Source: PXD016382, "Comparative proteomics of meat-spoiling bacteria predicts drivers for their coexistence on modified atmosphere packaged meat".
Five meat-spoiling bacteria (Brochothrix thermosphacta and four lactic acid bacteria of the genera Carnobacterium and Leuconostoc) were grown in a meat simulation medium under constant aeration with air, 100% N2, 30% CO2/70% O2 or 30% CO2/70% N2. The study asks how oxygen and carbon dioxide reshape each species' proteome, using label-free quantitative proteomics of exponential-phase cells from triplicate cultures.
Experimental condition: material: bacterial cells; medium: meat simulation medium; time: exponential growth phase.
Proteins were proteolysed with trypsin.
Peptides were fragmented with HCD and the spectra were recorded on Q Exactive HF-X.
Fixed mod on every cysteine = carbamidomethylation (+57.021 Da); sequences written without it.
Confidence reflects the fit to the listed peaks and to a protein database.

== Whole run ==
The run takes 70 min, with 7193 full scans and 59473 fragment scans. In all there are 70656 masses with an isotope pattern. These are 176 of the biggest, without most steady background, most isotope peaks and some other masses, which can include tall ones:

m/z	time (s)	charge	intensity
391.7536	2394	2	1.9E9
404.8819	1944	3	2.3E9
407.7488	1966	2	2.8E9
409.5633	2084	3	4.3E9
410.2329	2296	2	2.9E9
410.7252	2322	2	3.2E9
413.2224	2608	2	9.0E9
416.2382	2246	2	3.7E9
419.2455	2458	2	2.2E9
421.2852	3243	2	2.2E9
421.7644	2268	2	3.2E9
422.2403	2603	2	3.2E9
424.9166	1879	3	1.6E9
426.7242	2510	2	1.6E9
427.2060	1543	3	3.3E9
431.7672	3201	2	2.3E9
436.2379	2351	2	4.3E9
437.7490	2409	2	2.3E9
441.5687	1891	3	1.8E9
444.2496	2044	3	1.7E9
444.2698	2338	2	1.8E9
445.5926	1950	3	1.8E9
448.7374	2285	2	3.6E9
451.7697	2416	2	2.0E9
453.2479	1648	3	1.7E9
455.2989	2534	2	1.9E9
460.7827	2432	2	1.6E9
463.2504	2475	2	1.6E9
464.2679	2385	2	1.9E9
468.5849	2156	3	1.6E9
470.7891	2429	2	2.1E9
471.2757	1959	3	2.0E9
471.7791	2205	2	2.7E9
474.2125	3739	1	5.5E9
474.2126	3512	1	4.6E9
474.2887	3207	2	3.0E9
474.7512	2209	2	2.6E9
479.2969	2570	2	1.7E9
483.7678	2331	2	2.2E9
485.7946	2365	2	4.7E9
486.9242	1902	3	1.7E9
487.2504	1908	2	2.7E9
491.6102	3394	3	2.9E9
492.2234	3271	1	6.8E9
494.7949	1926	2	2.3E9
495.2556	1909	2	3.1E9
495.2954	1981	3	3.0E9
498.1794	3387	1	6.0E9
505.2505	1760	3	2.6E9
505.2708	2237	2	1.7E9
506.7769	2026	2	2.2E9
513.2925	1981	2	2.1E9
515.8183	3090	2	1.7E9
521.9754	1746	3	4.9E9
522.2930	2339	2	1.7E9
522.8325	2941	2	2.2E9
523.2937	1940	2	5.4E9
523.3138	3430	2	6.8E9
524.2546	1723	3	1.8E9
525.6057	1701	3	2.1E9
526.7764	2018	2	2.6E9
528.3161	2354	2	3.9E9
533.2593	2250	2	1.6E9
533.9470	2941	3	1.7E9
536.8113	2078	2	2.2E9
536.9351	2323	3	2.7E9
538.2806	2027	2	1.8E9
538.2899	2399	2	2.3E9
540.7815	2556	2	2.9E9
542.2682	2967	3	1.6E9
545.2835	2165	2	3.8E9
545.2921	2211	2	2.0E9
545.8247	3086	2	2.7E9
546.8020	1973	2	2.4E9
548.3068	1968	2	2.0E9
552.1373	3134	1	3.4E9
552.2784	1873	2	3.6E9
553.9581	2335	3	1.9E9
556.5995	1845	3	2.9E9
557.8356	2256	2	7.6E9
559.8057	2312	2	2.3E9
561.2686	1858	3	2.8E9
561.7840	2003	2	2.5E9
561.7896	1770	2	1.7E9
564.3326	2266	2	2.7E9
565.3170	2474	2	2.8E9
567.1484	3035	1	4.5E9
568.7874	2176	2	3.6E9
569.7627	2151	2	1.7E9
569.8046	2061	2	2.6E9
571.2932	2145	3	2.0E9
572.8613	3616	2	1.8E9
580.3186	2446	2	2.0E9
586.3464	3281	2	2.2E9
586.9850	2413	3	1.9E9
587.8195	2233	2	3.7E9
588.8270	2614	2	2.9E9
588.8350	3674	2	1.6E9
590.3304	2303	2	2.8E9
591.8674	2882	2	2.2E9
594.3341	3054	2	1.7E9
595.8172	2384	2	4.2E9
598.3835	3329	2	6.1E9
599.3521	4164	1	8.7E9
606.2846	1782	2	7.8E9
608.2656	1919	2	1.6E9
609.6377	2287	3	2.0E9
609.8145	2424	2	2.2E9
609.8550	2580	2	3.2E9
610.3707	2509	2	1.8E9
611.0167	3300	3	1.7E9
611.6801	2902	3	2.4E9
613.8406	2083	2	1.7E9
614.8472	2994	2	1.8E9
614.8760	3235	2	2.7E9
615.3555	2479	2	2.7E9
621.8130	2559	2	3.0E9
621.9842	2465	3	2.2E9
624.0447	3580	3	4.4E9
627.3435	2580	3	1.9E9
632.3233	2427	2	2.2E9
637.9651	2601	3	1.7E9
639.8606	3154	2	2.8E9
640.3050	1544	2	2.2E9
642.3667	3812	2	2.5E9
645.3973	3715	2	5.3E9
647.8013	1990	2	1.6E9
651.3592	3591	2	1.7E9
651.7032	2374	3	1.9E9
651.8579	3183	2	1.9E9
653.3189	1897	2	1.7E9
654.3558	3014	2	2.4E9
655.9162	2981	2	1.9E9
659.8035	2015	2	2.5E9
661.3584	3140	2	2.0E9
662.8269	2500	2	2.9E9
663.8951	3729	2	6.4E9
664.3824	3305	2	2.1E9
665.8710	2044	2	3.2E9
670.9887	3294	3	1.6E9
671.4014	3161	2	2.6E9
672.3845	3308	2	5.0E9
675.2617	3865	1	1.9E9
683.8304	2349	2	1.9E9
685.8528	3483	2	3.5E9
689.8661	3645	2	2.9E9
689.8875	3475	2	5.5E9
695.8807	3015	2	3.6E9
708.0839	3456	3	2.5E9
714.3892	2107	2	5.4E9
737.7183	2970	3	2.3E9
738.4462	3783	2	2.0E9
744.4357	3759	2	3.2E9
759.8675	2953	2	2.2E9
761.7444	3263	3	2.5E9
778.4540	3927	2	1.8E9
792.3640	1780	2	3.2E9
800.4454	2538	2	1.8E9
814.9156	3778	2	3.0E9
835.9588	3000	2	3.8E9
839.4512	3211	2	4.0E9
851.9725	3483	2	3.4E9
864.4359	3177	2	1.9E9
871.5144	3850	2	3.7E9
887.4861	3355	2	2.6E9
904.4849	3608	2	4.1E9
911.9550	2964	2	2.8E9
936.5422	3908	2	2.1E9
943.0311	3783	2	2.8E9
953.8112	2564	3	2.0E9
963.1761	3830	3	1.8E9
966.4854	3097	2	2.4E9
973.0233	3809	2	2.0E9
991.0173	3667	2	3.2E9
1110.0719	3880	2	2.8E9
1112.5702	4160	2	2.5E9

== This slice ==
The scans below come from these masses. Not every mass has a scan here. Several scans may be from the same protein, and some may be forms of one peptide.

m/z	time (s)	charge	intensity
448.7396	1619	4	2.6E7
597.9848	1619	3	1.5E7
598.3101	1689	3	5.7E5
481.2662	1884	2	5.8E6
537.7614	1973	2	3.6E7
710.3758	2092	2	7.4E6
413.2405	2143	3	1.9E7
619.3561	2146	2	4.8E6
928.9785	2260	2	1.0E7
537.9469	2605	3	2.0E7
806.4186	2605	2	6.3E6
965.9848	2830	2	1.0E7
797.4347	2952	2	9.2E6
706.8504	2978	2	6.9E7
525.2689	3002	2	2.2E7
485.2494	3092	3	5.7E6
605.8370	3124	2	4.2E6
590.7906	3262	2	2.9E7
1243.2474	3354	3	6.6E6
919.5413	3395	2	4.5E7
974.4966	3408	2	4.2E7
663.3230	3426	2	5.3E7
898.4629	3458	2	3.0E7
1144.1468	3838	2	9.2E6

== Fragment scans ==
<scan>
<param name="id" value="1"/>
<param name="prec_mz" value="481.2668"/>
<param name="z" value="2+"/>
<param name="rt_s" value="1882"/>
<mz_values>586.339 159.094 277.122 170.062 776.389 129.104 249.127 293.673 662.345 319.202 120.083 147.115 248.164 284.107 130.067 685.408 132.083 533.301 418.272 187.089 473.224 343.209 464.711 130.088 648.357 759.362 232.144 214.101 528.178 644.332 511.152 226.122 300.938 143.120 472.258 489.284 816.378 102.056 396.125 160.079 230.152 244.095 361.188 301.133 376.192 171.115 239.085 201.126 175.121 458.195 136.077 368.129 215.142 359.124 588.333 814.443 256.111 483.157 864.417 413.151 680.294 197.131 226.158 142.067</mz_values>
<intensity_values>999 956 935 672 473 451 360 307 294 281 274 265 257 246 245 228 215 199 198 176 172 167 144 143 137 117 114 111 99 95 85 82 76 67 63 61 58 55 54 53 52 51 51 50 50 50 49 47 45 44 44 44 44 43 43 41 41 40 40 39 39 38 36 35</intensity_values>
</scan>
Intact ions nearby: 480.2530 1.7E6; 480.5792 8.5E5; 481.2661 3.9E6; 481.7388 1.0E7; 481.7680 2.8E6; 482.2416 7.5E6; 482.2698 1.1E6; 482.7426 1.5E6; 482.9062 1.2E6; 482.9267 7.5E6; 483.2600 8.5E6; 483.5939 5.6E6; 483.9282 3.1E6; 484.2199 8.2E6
Assigned peaks: immonium E = 102.056, immonium F = 120.083, y1 = 175.121, y2 = 232.144, a2 = 249.127, b2 = 277.122, y5 2+ = 293.673, y6 2+ = 343.209, y3 = 361.188, b3 = 376.192, precursor-H2O 2+ = 472.258, y4 = 489.284, y5 = 586.339, y6 = 685.408
Call: FEVPKEGR, 0.99
Probably mixed in: WNEDVATK/2 at m/z 481.74, with y1 = 147.115, y2 = 248.164, b2 = 301.133, y3 = 319.202, y4 = 418.272, y5 = 533.301, y6 = 662.345, y7 = 776.389

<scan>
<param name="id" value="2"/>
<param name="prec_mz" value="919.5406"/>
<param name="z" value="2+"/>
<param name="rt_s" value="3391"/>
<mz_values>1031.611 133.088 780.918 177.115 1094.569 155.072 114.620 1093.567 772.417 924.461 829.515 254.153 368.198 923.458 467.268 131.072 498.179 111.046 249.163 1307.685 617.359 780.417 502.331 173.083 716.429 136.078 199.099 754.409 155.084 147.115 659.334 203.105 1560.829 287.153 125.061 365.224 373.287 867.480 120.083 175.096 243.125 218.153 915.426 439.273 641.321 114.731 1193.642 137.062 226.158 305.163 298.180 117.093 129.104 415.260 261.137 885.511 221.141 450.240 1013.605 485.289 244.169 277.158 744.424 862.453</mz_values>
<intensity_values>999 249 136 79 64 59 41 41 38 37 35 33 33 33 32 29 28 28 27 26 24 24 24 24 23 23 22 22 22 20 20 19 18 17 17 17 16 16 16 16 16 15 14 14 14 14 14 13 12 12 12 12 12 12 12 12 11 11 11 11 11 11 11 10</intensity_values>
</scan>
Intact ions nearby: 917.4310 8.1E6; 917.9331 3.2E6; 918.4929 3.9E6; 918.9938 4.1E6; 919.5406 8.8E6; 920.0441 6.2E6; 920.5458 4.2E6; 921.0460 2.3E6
Assigned peaks: y1-H2O = 129.104, immonium Y = 136.078, y1 = 147.115, y3 = 373.287, y4-NH3 = 485.289, y4 = 502.331, b6 = 744.424, b13-H2O 2+ = 780.918, b13-H2O = 1560.829
Call: KLM[+15.9949]IELTTAYREILK, 0.30

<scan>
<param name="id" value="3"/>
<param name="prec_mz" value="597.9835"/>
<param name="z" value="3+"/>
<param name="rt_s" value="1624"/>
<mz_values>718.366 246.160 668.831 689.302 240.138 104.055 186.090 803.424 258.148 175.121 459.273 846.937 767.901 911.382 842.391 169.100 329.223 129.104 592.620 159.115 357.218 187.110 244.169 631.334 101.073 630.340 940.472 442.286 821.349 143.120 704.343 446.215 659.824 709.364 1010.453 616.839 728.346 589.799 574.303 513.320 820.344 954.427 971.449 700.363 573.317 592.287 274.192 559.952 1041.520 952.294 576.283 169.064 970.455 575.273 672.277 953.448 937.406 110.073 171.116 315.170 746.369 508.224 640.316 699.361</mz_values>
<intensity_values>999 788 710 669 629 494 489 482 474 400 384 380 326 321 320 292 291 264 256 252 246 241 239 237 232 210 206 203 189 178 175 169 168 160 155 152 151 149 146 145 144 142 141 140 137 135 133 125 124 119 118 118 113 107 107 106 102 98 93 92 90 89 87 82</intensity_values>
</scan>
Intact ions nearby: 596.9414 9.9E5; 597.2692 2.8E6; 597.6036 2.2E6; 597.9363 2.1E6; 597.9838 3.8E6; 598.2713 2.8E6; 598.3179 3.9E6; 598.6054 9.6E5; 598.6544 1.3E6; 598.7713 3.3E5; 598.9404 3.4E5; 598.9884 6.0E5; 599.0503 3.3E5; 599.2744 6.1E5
Assigned peaks: immonium Q = 101.073, immonium H = 110.073, internal AV-CO = 143.120, a2 = 159.115, b2-H2O = 169.100, internal AV = 171.116, y1 = 175.121, b2 = 187.110, b3-H2O = 240.138, y2 = 246.160, b3 = 258.148, a4 = 329.223, b4 = 357.218, y5 = 576.283, y10 2+ = 589.799, y11 2+ = 640.316, y12-H2O 2+ = 659.824, y12 2+ = 668.831, y6 = 704.343, y13-H2O 2+ = 709.364, y13 2+ = 718.366, y14 2+ = 767.901, y16 2+ = 846.937, y8 = 940.472, y9 = 1041.520
Call: VSAVVGTHTHVQTNDAR, 0.99

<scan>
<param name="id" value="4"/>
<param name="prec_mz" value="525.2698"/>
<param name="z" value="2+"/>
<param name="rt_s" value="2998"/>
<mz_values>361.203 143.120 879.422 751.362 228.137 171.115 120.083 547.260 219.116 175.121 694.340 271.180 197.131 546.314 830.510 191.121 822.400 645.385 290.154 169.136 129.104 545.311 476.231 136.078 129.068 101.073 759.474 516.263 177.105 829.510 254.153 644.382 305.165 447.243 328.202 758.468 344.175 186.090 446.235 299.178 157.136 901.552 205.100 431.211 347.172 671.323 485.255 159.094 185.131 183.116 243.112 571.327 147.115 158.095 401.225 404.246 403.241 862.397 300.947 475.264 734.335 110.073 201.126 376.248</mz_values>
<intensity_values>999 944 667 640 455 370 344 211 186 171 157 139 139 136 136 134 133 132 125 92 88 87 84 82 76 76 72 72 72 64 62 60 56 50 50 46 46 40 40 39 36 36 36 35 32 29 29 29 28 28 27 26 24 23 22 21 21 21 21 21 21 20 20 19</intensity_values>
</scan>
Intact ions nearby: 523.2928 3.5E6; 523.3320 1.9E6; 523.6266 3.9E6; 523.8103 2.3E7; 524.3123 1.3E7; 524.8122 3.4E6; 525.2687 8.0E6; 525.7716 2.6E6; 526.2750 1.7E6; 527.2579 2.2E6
Assigned peaks: internal GA-CO = 101.073, immonium F = 120.083, internal GA = 129.068, a2 = 143.120, y1-NH3 = 158.095, immonium W = 159.094, b2 = 171.115, y1 = 175.121, internal GF-CO = 177.105, internal GAG = 186.090, internal GF = 205.100, b3 = 228.137, a4 = 271.180, b4 = 299.178, y2-NH3 = 344.175, y2 = 361.203, y8-H2O 2+ = 431.211, y3 = 476.231, b6-H2O = 485.255, precursor-H2O 2+ = 516.263, b8-H2O = 671.323, y5 = 694.340, y6-NH3 = 734.335, y6 = 751.362, y7 = 822.400, y8-NH3 = 862.397, y8 = 879.422
Call: GLGAGFADWR, 0.99
Probably mixed in: FAALVVVGDR/2 at m/z 523.81, with b2 = 219.116, b3 = 290.154, y3 = 347.172, b4 = 403.241, y5 = 545.311, y6 = 644.382

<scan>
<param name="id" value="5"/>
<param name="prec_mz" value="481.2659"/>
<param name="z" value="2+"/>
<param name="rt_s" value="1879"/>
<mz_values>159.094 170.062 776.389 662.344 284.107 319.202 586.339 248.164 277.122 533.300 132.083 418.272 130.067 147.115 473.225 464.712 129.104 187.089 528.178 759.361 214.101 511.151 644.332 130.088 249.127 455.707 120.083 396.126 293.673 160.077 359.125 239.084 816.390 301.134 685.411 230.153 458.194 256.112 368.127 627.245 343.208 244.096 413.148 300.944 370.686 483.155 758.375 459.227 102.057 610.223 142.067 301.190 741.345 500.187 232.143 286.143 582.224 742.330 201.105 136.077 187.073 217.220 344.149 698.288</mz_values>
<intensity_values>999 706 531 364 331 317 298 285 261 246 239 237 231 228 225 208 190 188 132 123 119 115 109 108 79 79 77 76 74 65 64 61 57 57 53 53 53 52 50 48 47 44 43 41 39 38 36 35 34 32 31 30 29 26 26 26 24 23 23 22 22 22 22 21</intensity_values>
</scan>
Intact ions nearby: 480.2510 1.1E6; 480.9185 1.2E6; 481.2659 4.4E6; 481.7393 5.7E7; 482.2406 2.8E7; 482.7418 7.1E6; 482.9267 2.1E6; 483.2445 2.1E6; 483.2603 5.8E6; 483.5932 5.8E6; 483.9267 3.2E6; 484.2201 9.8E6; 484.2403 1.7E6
Same precursor as scan 1 and at about the same time. Recurring here: scan 1's b2, y2, y5, y5 2+, y6 and y6 2+.
Assigned peaks: immonium E = 102.057, immonium F = 120.083, y2 = 232.143, a2 = 249.127, b2 = 277.122, y5 2+ = 293.673, y6 2+ = 343.208, y5 = 586.339, y6 = 685.411
Call: FEVPKEGR, 0.75
Probably mixed in: WNEDVATK/2 at m/z 481.74, with y1 = 147.115, y2 = 248.164, b2 = 301.134, y3 = 319.202, y4 = 418.272, y5 = 533.300, y6 = 662.344, y7 = 776.389

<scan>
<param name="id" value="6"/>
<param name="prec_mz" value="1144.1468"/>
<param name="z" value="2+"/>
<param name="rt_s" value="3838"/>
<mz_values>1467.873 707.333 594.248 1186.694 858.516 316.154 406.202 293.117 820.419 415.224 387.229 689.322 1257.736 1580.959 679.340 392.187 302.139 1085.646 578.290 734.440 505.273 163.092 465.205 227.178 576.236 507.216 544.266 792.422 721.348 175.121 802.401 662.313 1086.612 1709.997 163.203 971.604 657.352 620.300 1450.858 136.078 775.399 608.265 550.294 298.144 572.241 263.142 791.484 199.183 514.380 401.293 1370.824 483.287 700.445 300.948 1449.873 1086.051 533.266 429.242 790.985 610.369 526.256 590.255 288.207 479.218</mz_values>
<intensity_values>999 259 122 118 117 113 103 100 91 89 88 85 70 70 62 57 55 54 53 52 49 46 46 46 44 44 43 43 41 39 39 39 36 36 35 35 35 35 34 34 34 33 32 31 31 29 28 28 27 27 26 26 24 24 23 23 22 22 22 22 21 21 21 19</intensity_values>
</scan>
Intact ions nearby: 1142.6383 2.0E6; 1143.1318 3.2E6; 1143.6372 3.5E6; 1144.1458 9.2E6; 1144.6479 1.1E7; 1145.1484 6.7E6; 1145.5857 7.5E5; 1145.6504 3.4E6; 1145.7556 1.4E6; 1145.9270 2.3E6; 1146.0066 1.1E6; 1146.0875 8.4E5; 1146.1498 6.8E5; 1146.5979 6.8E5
Assigned peaks: immonium Y = 136.078, y1 = 175.121, internal IL-CO = 199.183, internal IL = 227.178, internal VY = 263.142, y2 = 288.207, internal YE = 293.117, b3-H2O = 298.144, internal SDV = 302.139, b3 = 316.154, a4 = 387.229, internal VYE = 392.187, y3 = 401.293, internal YEI = 406.202, b4 = 415.224, internal SDVY = 465.205, internal VYEI = 505.273, internal DVYE = 507.216, y4 = 514.380, a5 = 550.294, b5 = 578.290, a6 = 679.340, b6-H2O = 689.322, y6 = 700.445, b6 = 707.333, y14 2+ = 734.440, y15 2+ = 790.985, y15 2+ isotope = 791.484, a7 = 792.422, b7-H2O = 802.401, b7 = 820.419, y8 = 858.516, y9 = 971.604, y10 = 1085.646, y11 = 1186.694, y12 = 1257.736, y13 = 1370.824, y14-H2O = 1449.873, y14-NH3 = 1450.858, y14 = 1467.873, y15 = 1580.959, y16 = 1709.997
Call: LSDVYEIPLATNIGTGEILLR, 0.99

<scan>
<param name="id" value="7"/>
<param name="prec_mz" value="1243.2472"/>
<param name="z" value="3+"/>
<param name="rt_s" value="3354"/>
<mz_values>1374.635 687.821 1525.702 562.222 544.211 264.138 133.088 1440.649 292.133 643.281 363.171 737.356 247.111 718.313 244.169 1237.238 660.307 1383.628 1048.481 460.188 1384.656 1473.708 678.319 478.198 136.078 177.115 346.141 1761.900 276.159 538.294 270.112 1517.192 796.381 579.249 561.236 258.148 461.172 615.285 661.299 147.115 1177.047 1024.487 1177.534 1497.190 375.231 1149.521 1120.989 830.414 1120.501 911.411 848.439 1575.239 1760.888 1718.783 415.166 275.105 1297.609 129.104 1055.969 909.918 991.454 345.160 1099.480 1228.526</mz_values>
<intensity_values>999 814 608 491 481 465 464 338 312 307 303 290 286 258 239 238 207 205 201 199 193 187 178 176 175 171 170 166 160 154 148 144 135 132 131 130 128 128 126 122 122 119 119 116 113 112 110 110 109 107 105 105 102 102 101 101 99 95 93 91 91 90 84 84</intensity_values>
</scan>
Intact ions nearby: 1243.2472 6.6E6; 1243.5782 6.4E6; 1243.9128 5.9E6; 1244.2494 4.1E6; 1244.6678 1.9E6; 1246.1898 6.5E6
Assigned peaks: y1-H2O = 129.104, immonium Y = 136.078, y1 = 147.115, y2-H2O = 258.148, a2 = 264.138, b2-NH3 = 275.105, y2 = 276.159, b2 = 292.133, b3-H2O = 345.160, b3-NH3 = 346.141, b3 = 363.171, y3 = 375.231, b4-H2O = 460.188, b4-NH3 = 461.172, b4 = 478.198, y4 = 538.294, b5-H2O = 561.236, b5-NH3 = 562.222, b5 = 579.249, b6-H2O = 660.307, b6-NH3 = 661.299, b6 = 678.319, y11 2+ = 687.821, b7-NH3 = 718.313, y12 2+ = 737.356, y6 = 796.381, b8-H2O = 830.414, y15 2+ = 909.918, y7 = 911.411, y16 2+ = 991.454, y8 = 1048.481, y17 2+ = 1055.969, y18 2+ = 1120.501, y9 = 1149.521, y19 2+ = 1177.047, precursor-H2O 3+ = 1237.238, y21 2+ = 1297.609, y11 = 1374.635, y23 2+ = 1383.628, y24 2+ = 1440.649, y12 = 1473.708, y25 2+ = 1497.190, y26-NH3 2+ = 1517.192, y26 2+ = 1525.702, y27 2+ = 1575.239
Call: QYADTVGLNGDQLLEEYTEDVPQTHDEEYVEK, 0.99

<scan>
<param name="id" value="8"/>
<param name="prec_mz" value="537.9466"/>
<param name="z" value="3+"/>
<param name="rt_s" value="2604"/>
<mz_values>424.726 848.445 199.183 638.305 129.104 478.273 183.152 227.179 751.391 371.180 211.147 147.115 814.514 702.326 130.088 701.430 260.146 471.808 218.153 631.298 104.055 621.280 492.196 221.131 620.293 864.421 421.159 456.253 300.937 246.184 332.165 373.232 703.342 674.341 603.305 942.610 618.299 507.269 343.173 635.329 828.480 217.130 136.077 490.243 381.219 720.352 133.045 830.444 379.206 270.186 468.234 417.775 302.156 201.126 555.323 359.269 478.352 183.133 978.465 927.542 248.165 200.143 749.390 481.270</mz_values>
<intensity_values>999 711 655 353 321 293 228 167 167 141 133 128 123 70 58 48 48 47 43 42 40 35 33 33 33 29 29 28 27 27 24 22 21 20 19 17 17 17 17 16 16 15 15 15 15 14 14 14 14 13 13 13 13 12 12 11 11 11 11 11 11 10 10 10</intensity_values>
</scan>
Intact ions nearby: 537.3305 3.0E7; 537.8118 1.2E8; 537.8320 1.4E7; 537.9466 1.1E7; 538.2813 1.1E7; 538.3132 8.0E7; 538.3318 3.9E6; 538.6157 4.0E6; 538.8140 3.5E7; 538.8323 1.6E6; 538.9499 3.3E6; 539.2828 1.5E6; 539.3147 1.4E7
Assigned peaks: immonium M = 104.055, y1-H2O = 129.104, y1-NH3 = 130.088, immonium Y = 136.077, y1 = 147.115, b2 = 200.143, y2 = 248.165, y3 = 379.206, y4-NH3 = 490.243, y4 = 507.269, y5-NH3 = 618.299, y5 = 635.329, b7 = 749.390, b8 = 864.421, y8 = 978.465
Call: AKGYTLDDLQQMTK, 0.90
Probably mixed in: MKINDLLVK/2 at m/z 537.33, with y2 = 246.184, b2 = 260.146, y3 = 359.269, b3 = 373.232, y6 = 701.430, y7 = 814.514, b7 = 828.480, b8 = 927.542, y8 = 942.610

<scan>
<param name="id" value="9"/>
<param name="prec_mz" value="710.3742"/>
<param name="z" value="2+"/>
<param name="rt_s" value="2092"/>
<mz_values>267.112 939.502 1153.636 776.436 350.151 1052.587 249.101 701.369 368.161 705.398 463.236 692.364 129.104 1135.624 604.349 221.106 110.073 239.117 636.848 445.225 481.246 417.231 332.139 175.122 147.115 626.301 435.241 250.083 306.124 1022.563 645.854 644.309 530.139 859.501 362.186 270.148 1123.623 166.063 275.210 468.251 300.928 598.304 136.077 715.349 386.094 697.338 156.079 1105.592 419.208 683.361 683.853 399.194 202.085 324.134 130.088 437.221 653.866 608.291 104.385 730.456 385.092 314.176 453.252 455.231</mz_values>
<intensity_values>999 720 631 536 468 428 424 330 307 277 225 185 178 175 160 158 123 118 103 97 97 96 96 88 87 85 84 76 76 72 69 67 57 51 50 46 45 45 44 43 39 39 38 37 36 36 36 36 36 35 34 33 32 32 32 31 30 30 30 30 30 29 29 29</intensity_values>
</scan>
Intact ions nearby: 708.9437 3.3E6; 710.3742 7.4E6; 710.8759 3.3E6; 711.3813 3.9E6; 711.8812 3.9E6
Assigned peaks: immonium H = 110.073, immonium Y = 136.077, y1 = 175.122, a2 = 239.117, b2-H2O = 249.101, b2 = 267.112, b3-H2O = 350.151, b3 = 368.161, a4 = 453.252, b4-H2O = 463.236, b4 = 481.246, y6 = 604.349, b5-H2O = 626.301, y12-H2O 2+ = 636.848, b5 = 644.309, y12 2+ = 645.854, b6-H2O = 697.338, precursor-H2O 2+ = 701.369, y7 = 705.398, b6 = 715.349, y8 = 776.436, y9 = 939.502, y10 = 1052.587, y11-H2O = 1135.624, y11 = 1153.636
Call: EHTLYATGTTGLR, 0.99

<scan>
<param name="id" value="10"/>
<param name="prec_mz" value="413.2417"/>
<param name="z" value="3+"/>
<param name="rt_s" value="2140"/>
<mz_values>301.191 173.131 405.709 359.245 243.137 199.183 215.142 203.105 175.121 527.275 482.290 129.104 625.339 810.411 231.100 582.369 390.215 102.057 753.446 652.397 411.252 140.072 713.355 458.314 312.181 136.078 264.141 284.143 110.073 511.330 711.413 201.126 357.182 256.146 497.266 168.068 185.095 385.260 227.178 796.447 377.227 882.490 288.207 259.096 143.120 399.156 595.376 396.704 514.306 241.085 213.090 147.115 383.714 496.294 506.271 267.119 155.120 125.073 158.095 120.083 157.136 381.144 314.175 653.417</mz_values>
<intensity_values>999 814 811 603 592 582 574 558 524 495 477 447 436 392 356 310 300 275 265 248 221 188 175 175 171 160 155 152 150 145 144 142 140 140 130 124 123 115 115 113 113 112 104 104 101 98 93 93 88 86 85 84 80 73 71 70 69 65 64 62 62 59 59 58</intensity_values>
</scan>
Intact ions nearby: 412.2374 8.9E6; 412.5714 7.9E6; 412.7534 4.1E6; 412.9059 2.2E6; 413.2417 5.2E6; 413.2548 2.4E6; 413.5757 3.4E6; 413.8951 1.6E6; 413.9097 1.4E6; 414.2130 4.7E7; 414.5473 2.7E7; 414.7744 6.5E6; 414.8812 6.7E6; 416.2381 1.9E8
Assigned peaks: immonium E = 102.057, immonium H = 110.073, y1-NH3 = 158.095, y1 = 175.121, a2 = 199.183, b2 = 227.178, y2 = 312.181, y7 2+ = 377.227, y3 = 411.252, y4 = 482.290, y9-H2O 2+ = 497.266, y9 2+ = 506.271, y5 = 595.376, y6 = 652.397, y7 = 753.446, y8 = 882.490
Call: IIEETGLAVHR, 0.99
Probably mixed in: IEAPIPGK/2 at m/z 412.75, with y1 = 147.115, b2 = 243.137, y3 = 301.191, b3 = 314.175, y5 = 511.330, y6 = 582.369, y7 = 711.413

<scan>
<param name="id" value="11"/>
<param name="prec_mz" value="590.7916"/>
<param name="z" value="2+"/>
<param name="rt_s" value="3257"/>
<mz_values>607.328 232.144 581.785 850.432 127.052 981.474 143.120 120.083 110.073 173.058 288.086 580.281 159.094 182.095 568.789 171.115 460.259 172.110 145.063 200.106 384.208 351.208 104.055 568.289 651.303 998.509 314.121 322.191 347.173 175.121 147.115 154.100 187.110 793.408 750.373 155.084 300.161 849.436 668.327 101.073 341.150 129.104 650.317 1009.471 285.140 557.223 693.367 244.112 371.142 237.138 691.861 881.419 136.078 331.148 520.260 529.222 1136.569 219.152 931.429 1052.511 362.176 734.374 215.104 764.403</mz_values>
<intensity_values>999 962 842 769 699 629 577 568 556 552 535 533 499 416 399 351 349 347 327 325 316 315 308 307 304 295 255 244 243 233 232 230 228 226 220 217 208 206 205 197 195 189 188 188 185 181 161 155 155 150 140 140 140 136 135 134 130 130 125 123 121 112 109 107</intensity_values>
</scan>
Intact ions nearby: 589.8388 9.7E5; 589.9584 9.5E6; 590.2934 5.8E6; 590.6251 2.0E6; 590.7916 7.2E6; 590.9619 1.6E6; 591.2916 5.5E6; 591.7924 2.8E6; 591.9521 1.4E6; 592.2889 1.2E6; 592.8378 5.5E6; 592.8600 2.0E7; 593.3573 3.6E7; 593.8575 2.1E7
Assigned peaks: a1 = 101.073, immonium M = 104.055, immonium F = 120.083, internal DG-CO = 145.063, immonium W = 159.094, a2 = 172.110, internal DG = 173.058, y1 = 175.121, b2-H2O = 182.095, b2 = 200.106, y2 = 232.144, internal GW = 244.112, b3-NH3 = 314.121, b3 = 331.148, y3 = 347.173, b4-NH3 = 371.142, y4 = 460.259, b5-NH3 = 557.223, precursor-H2O 2+ = 581.785, y5 = 607.328, y6 = 793.408, y7 = 850.432, b8-H2O = 931.429, y8 = 981.474, y9 = 1052.511
Call: QAMGWFLDGR, 0.99

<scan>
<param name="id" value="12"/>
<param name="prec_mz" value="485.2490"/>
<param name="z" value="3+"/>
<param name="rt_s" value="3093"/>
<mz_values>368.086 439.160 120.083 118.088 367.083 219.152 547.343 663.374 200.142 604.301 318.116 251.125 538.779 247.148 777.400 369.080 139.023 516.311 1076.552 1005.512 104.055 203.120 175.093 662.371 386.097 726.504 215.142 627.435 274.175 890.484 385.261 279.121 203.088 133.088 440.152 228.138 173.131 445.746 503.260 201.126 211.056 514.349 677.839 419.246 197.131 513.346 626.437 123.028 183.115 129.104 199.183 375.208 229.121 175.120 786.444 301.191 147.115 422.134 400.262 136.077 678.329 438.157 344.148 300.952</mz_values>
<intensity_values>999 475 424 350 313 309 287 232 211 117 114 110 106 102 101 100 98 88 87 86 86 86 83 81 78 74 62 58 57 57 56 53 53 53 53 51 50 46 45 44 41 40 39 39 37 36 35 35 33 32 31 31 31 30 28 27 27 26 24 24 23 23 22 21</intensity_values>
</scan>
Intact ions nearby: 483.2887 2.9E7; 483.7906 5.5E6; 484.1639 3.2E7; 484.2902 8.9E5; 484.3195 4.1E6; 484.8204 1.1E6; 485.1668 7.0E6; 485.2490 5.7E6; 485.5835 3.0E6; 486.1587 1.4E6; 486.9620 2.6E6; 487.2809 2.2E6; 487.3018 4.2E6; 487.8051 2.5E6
Assigned peaks: immonium M = 104.055, immonium F = 120.083, y1-H2O = 129.104, y1 = 147.115, a2 = 219.152, b2 = 247.148, y4 2+ = 274.175, internal MAD = 318.116, internal DLD = 344.148, y7 2+ = 445.746, y8 2+ = 503.260, y9 2+ = 538.779, y4 = 547.343, y10 2+ = 604.301, y5 = 662.371, y11 2+ = 677.839, y6 = 777.400, y7 = 890.484, y8 = 1005.512, y9 = 1076.552
Call: VFMADLDDPFRK, 0.99

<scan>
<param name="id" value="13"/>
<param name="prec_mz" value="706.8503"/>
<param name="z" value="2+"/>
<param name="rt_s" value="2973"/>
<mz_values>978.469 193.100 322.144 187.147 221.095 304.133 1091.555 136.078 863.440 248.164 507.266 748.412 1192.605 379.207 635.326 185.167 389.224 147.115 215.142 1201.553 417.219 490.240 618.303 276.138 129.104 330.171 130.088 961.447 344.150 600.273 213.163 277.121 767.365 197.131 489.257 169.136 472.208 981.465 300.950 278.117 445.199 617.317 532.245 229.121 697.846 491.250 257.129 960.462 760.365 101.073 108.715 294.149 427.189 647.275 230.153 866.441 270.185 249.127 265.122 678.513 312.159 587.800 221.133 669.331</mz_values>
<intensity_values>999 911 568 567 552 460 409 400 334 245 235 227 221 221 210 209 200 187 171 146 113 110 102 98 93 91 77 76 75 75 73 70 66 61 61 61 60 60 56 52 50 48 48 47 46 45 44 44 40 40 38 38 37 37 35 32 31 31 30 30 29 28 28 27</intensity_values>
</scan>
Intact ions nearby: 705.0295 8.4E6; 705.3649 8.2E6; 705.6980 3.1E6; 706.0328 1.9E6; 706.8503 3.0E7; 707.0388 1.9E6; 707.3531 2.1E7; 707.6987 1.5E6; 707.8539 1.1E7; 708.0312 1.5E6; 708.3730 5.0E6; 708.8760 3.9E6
Relative to scan 8, the neutral mass is about 199.13 Da lighter. The peaks in common include scan 8's y1, y2, y3, y4, y5 and y8.
Assigned peaks: immonium Q = 101.073, y1-H2O = 129.104, y1-NH3 = 130.088, immonium Y = 136.078, y1 = 147.115, internal TL-CO = 187.147, a2 = 193.100, internal TL-H2O = 197.131, internal TL = 215.142, b2 = 221.095, internal LD = 229.121, y2-H2O = 230.153, y2 = 248.164, internal QQ = 257.129, internal YT = 265.122, a3 = 294.149, b3-H2O = 304.133, internal TLD-H2O = 312.159, b3 = 322.144, internal TLD = 330.171, internal LDD = 344.150, y3 = 379.207, b4-H2O = 417.219, internal TLDD = 445.199, internal DDLQ = 472.208, y4-H2O = 489.257, y4-NH3 = 490.240, y4 = 507.266, b5-H2O = 532.245, y10-H2O 2+ = 587.800, y5-H2O = 617.317, y5-NH3 = 618.303, y5 = 635.326, b6-H2O = 647.275, y11-H2O 2+ = 669.331, precursor-H2O 2+ = 697.846, y6 = 748.412, b7-H2O = 760.365, y7 = 863.440, y8-H2O = 960.462, y8-NH3 = 961.447, y8 = 978.469, y9 = 1091.555, y10 = 1192.605
Call: GYTLDDLQQMTK, 0.99
Probably mixed in: VIGYDVFESDAAK/2 at m/z 707.36, with b2 = 213.163, b3 = 270.185, y5 = 491.250, y7 = 767.365, y8 = 866.441, y9 = 981.465, y11 = 1201.553

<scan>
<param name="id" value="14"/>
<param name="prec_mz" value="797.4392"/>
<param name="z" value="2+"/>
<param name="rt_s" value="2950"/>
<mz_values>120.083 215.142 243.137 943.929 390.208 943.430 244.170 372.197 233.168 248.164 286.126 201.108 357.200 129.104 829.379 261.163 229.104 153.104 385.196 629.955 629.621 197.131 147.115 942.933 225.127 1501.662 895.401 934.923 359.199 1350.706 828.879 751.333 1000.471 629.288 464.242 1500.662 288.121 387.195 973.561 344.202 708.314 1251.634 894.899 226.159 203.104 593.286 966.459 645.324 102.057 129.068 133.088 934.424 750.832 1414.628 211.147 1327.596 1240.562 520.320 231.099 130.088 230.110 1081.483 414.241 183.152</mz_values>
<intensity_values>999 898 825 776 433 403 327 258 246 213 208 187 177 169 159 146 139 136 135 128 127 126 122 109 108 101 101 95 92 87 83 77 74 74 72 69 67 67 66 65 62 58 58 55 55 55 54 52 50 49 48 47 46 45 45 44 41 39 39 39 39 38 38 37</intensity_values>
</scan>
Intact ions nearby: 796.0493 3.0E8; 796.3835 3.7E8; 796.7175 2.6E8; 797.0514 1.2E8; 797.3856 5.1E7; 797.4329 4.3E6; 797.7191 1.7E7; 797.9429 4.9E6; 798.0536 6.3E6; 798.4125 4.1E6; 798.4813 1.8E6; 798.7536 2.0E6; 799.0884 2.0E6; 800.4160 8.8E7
Assigned peaks: immonium E = 102.057, immonium F = 120.083, y1-H2O = 129.104, y1-NH3 = 130.088, y1 = 147.115, y2-H2O = 226.159, a2 = 233.168, y2 = 244.170, b2 = 261.163, b3-H2O = 344.202, y8 = 973.561, b10 = 1251.634, b11 = 1350.706
Call: FLTQMPTRFEVPK, 0.90
Probably mixed in: EIFLPM[+15.9949]GVASSSADEKDESETK/3 at m/z 796.05, with b2 = 243.137, y2 = 248.164, b3 = 390.208, y4 = 464.242, y5 = 593.286, y6 = 708.314

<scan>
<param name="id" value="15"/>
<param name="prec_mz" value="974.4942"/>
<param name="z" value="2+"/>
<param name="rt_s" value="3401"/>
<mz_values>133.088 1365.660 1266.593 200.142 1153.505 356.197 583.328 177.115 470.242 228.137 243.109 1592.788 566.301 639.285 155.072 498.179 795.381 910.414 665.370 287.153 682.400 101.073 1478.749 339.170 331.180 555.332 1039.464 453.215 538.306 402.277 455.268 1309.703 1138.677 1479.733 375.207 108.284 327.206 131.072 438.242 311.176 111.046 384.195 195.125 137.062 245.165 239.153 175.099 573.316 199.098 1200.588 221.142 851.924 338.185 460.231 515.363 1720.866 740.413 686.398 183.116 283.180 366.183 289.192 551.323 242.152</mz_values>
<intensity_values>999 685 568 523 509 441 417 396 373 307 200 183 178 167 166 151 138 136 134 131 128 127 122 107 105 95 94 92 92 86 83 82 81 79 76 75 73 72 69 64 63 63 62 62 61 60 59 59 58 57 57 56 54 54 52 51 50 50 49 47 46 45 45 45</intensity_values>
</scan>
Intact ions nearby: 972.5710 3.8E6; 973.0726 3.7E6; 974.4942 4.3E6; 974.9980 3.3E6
Assigned peaks: immonium Q = 101.073, a2 = 200.142, b2 = 228.137, internal IQ = 242.152, internal NIV = 327.206, b3-H2O = 338.185, b3-NH3 = 339.170, b3 = 356.197, b4-NH3 = 453.215, internal QNIV = 455.268, b4 = 470.242, a5 = 555.332, b5-NH3 = 566.301, b5 = 583.328, y6 = 639.285, b6-NH3 = 665.370, b6 = 682.400, y7 = 795.381, y15-H2O 2+ = 851.924, y8 = 910.414, y9 = 1039.464, y10 = 1153.505, y11 = 1266.593, b11 = 1309.703, y12 = 1365.660, y13 = 1478.749, y14 = 1592.788, y15 = 1720.866
Call: NIQNIVINEDRPFGGDF, 0.99

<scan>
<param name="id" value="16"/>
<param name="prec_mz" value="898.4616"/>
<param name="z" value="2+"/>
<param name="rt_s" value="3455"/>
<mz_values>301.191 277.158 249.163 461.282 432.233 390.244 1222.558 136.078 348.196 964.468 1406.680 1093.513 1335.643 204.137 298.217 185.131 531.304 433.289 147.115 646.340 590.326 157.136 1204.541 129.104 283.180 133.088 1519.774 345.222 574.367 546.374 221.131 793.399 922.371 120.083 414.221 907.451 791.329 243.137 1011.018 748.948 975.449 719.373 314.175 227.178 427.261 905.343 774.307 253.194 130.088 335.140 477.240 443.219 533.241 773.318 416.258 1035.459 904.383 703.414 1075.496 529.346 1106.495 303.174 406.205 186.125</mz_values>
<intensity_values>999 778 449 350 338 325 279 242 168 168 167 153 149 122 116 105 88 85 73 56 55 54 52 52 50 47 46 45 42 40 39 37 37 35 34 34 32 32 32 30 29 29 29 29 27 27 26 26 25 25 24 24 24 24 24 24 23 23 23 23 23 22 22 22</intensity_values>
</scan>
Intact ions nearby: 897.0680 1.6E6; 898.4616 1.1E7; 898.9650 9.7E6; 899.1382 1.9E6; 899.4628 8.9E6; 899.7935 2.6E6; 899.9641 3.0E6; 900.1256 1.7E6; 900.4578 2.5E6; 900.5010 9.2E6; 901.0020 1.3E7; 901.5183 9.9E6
Assigned peaks: immonium F = 120.083, y1-H2O = 129.104, y1-NH3 = 130.088, immonium Y = 136.078, y1 = 147.115, internal IA-CO = 157.136, internal IA = 185.131, y2-H2O = 186.125, y2 = 204.137, internal LI = 227.178, internal IE = 243.137, a2 = 249.163, b2 = 277.158, y3-H2O = 283.180, internal LIA = 298.217, y3 = 301.191, internal AIE = 314.175, b3 = 390.244, y4-H2O = 414.221, internal IAIE = 427.261, y4 = 432.233, a4 = 433.289, internal AIEE = 443.219, b4 = 461.282, y5 = 531.304, a5 = 546.374, b5 = 574.367, b6 = 703.414, y7 = 793.399, y8 = 907.451, y9 = 964.468, y10-H2O = 1075.496, y10 = 1093.513, y11-H2O = 1204.541, y11 = 1222.558, y12 = 1335.643, y13 = 1406.680, y14 = 1519.774
Call: YLIAIEEGNFDVMPGK, 0.99

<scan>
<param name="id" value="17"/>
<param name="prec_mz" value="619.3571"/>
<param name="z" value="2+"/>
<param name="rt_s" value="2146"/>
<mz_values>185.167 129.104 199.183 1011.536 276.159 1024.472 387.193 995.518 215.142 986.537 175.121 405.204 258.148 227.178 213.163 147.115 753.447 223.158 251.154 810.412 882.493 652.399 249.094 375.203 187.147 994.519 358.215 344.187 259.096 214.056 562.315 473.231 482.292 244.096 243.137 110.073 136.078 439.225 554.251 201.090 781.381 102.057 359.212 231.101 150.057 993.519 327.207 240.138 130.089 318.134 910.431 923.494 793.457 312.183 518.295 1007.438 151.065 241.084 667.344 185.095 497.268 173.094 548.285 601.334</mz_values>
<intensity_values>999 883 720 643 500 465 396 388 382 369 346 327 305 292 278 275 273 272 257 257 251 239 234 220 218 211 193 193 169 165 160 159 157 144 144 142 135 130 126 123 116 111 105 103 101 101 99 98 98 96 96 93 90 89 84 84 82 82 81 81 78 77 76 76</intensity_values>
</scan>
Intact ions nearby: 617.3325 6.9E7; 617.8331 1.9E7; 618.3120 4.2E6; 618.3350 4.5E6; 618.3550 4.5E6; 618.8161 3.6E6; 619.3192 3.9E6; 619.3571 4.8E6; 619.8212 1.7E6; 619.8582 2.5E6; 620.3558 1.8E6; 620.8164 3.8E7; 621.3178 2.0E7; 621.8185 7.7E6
Same neutral mass as scan 10, in a different charge state and at about the same time. Recurring here: scan 10's b2, y1, y2, y4, y6, y7 and y8.
Assigned peaks: immonium E = 102.057, immonium H = 110.073, y1 = 175.121, a2 = 199.183, b2 = 227.178, y2 = 312.183, internal IEET = 473.231, y4 = 482.292, y9-H2O 2+ = 497.268, y6 = 652.399, y7 = 753.447, y8 = 882.493, y9-H2O = 993.519, y9-NH3 = 994.519, y9 = 1011.536
Call: IIEETGLAVHR, 0.99

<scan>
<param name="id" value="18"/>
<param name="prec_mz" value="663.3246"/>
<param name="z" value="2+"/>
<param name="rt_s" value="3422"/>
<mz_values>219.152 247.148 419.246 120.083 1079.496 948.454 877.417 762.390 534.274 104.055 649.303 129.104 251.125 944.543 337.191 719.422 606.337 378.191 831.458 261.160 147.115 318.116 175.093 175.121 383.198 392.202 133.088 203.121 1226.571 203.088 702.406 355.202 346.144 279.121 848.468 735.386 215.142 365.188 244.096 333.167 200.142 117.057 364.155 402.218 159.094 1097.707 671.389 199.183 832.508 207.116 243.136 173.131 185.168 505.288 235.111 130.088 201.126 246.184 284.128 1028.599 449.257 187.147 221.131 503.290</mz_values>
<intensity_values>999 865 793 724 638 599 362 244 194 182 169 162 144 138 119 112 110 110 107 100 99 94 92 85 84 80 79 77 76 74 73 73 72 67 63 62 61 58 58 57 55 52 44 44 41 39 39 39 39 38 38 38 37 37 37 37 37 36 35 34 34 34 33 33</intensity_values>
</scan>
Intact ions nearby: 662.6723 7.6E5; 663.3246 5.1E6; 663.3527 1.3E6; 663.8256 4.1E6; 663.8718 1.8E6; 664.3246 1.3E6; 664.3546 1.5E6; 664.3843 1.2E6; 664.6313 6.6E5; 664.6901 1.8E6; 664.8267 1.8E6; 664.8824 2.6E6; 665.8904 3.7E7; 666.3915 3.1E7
Relative to scan 12, this peptide measures about 128.09 Da lighter. Shared peaks include scan 12's b2. Moved by the same mass: that scan's y4 to 419.246 (y3 here), y5 to 534.274 (y4 here), y6 to 649.303 (y5 here), y7 to 762.390 (y6 here), y8 to 877.417 (y7 here).
Assigned peaks: immonium M = 104.055, immonium F = 120.083, internal MA-CO = 175.093, y1 = 175.121, internal MA = 203.088, a2 = 219.152, b2 = 247.148, internal FM-CO = 251.125, internal FM = 279.121, internal MAD = 318.116, b3 = 378.191, y3-NH3 = 402.218, y3 = 419.246, y4 = 534.274, y5 = 649.303, y6 = 762.390, y7 = 877.417, y8 = 948.454, y9 = 1079.496, y10 = 1226.571
Call: VFMADLDDPFR, 0.99

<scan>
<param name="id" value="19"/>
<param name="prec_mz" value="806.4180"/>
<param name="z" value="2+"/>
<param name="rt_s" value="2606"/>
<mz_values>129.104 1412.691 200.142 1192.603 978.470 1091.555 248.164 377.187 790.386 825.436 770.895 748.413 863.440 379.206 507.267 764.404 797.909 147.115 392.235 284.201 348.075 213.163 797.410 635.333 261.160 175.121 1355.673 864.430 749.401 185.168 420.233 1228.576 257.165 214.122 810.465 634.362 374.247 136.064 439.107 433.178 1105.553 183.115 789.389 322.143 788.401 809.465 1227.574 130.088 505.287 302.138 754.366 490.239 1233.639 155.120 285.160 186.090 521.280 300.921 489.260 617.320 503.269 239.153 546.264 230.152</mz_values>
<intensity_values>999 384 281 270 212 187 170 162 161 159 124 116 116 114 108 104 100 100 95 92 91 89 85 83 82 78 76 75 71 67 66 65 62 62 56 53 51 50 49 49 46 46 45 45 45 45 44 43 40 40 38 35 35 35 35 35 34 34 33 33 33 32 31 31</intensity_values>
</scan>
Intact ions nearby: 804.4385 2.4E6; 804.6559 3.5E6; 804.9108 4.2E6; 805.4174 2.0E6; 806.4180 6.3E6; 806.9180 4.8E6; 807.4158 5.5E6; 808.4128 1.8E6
Same neutral mass as scan 8, at another charge and at about the same time. Shared peaks include scan 8's b2, b8, y1, y2, y3, y4, y5 and y8.
Assigned peaks: y1-H2O = 129.104, y1-NH3 = 130.088, y1 = 147.115, b2-NH3 = 183.115, b2 = 200.142, y2-H2O = 230.152, b3-H2O = 239.153, y2 = 248.164, b3 = 257.165, internal GYT = 322.143, y3 = 379.206, a4 = 392.235, b4 = 420.233, b9 2+ = 489.260, y4-NH3 = 490.239, b5-H2O = 503.269, y4 = 507.267, b5 = 521.280, b11 2+ = 617.320, b6 = 634.362, y5 = 635.333, y6 = 748.413, y13 2+ = 770.895, precursor-H2O 2+ = 797.410, precursor-NH3 2+ = 797.909, y7 = 863.440, b8 = 864.430, y8 = 978.470, y9 = 1091.555, y10 = 1192.603, b11 = 1233.639, y11 = 1355.673, y12 = 1412.691
Call: AKGYTLDDLQQMTK, 0.99

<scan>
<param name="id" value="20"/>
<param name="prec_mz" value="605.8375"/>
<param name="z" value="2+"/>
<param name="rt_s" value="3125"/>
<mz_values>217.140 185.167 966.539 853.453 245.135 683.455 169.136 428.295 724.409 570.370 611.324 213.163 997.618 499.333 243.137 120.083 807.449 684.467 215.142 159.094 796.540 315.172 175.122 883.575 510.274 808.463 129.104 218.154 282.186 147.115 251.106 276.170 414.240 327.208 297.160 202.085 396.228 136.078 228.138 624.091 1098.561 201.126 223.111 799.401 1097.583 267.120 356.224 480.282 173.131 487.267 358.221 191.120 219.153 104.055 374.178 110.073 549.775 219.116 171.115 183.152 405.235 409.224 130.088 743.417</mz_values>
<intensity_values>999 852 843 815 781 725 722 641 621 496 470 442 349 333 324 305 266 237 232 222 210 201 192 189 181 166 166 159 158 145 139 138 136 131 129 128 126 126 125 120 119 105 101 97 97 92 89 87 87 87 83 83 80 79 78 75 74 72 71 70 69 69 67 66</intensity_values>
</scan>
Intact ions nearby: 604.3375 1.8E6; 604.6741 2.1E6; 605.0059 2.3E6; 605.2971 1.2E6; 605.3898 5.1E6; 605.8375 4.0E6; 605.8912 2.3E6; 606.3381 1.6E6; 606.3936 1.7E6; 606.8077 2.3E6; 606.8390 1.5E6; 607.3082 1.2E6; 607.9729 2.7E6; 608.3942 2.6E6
Assigned peaks: immonium M = 104.055, immonium Y = 136.078, y1 = 175.122, a2 = 217.140, b2 = 245.135, y5-H2O 2+ = 297.160, internal IEL = 356.224, b3 = 358.221, internal MIE = 374.178, y3 = 409.224, b4 = 487.267, y4 = 510.274, y5 = 611.324, y6 = 724.409, y7 = 853.453, y8 = 966.539, y9 = 1097.583
Call: LMIELTTAYR, 0.99
Probably mixed in: VLNSLLAAPIAK/2 at m/z 605.39, with y1 = 147.115, b2 = 213.163, y2 = 218.154, b3 = 327.208, b4 = 414.240, y4 = 428.295, y5 = 499.333, y6 = 570.370, y7 = 683.455, y8 = 796.540, y9 = 883.575, y10 = 997.618

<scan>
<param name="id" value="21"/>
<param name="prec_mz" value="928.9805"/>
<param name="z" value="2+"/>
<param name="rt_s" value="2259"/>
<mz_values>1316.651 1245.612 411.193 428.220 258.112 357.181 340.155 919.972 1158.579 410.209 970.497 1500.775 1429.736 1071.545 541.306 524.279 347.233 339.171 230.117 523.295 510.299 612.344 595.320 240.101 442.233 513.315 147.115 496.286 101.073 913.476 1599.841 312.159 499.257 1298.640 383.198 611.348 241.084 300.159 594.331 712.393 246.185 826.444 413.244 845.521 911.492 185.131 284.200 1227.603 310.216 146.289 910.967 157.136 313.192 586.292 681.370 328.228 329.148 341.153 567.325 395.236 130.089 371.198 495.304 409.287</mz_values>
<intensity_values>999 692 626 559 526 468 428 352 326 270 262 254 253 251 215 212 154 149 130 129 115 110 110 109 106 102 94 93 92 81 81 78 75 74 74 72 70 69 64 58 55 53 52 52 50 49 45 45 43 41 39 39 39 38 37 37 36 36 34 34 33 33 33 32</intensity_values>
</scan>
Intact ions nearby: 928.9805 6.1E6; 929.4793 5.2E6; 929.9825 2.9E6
Assigned peaks: a1 = 101.073, y1-NH3 = 130.089, y1 = 147.115, internal AI-CO = 157.136, internal AI = 185.131, a2 = 230.117, b2-H2O = 240.101, b2-NH3 = 241.084, y2 = 246.185, b2 = 258.112, internal VAI = 284.200, internal EVA = 300.159, b3-H2O = 339.171, b3-NH3 = 340.155, y3 = 347.233, b3 = 357.181, b4-H2O = 410.209, b4-NH3 = 411.193, internal EVAI = 413.244, b4 = 428.220, y4 = 510.299, b5-H2O = 523.295, b5-NH3 = 524.279, b5 = 541.306, b6-H2O = 594.331, b6-NH3 = 595.320, y5 = 611.348, b6 = 612.344, b7-H2O = 681.370, y6 = 712.393, y7 = 826.444, y8 = 913.476, precursor-H2O 2+ = 919.972, y9 = 970.497, y10 = 1071.545, y11 = 1158.579, y12-H2O = 1227.603, y12 = 1245.612, y13-H2O = 1298.640, y13 = 1316.651, y14 = 1429.736, y15 = 1500.775, y16 = 1599.841
Call: QEVAIASSTGSNTTYTVK, 0.99

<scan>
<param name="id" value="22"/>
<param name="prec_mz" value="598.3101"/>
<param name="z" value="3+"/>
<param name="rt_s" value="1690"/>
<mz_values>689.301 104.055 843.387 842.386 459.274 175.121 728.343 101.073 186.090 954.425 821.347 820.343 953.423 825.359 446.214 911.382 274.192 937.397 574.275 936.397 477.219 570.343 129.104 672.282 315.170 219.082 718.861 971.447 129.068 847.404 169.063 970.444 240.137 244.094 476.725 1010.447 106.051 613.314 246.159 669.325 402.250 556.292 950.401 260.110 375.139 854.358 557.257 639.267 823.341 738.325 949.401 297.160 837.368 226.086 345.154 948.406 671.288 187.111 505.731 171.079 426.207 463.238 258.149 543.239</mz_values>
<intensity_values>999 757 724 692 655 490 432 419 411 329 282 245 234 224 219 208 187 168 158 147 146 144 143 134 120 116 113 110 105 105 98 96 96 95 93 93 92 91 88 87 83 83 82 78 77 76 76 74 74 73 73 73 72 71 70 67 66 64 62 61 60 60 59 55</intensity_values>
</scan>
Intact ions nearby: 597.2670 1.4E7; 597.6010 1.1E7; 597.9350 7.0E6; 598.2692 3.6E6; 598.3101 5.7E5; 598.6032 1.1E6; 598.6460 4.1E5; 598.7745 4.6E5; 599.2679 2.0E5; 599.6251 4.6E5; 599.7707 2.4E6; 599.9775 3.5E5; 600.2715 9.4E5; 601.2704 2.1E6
Assigned peaks: immonium Q = 101.073, y1 = 175.121, b2 = 187.111, b3-H2O = 240.137, y2 = 246.159, b3 = 258.149, y12 2+ = 669.325, y13 2+ = 718.861
Call: VSAVVGTHTHVQTN[+0.9840]DAR, 0.35; or VSAVVGTHTHVQ[+0.9840]TNDAR, 0.05
The peaks do not settle the modification site.

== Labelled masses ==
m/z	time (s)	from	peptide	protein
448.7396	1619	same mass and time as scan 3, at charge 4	VSAVVGTHTHVQTNDAR	TIGR00282 family metallophosphoesterase (A0AAW8RAV4)
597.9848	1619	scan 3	VSAVVGTHTHVQTNDAR	TIGR00282 family metallophosphoesterase (A0AAW8RAV4)
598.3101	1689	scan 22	VSAVVGTHTHVQTN[+0.9840]DAR (only a guess)	TIGR00282 family metallophosphoesterase (A0AAW8RAV4), if the peptide is right
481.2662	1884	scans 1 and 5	FEVPKEGR	TIGR00282 family metallophosphoesterase (A0AAW8RAV4)
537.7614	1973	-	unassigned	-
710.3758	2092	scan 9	EHTLYATGTTGLR	mgsA
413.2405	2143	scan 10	IIEETGLAVHR	mgsA
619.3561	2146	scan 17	IIEETGLAVHR	mgsA
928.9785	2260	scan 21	QEVAIASSTGSNTTYTVK	Helix-turn-helix domain-containing protein (A0A2R8A1L5)
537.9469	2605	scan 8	AKGYTLDDLQQMTK	Helix-turn-helix domain-containing protein (A0A2R8A1L5)
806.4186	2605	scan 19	AKGYTLDDLQQMTK	Helix-turn-helix domain-containing protein (A0A2R8A1L5)
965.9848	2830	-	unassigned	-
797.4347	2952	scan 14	FLTQMPTRFEVPK	TIGR00282 family metallophosphoesterase (A0AAW8RAV4)
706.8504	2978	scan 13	GYTLDDLQQMTK	Helix-turn-helix domain-containing protein (A0A2R8A1L5)
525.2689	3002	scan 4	GLGAGFADWR	mgsA
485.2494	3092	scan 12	VFMADLDDPFRK	TIGR00282 family metallophosphoesterase (A0AAW8RAV4)
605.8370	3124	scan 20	LMIELTTAYR	mgsA
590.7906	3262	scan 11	QAMGWFLDGR	TIGR00282 family metallophosphoesterase (A0AAW8RAV4)
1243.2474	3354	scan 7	QYADTVGLNGDQLLEEYTEDVPQTHDEEYVEK	Helix-turn-helix domain-containing protein (A0A2R8A1L5)
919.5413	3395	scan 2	KLM[+15.9949]IELTTAYREILK (only a guess)	mgsA, if the peptide is right
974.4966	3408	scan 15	NIQNIVINEDRPFGGDF	TIGR00282 family metallophosphoesterase (A0AAW8RAV4)
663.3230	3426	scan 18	VFMADLDDPFR	TIGR00282 family metallophosphoesterase (A0AAW8RAV4)
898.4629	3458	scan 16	YLIAIEEGNFDVMPGK	Helix-turn-helix domain-containing protein (A0A2R8A1L5)
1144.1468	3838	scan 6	LSDVYEIPLATNIGTGEILLR	mgsA

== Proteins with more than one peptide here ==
- Scans 1, 3, 11, 12, 14, 15 and 18: 7 peptides of TIGR00282 family metallophosphoesterase (MX635_06760, A0AAW8RAV4). These scans cover residues 120-131, 159-185, 218-233 and 252-268 of its 268 residues. Scans 5 and 22 may belong here too.
- Scans 4, 6, 9, 10, 17 and 20: 5 peptides of Methylglyoxal synthase (mgsA, A0A4R9CJ63). These scans cover residues 14-23, 28-51 and 97-127 of its 140 residues. Scan 2 may belong here too.
- Scans 7, 8, 13, 16, 19 and 21: 5 peptides of Helix-turn-helix domain-containing protein (CKN69_12480, A0A2R8A1L5). These scans cover residues 14-27, 32-47, 56-87 and 181-198 of its 289 residues.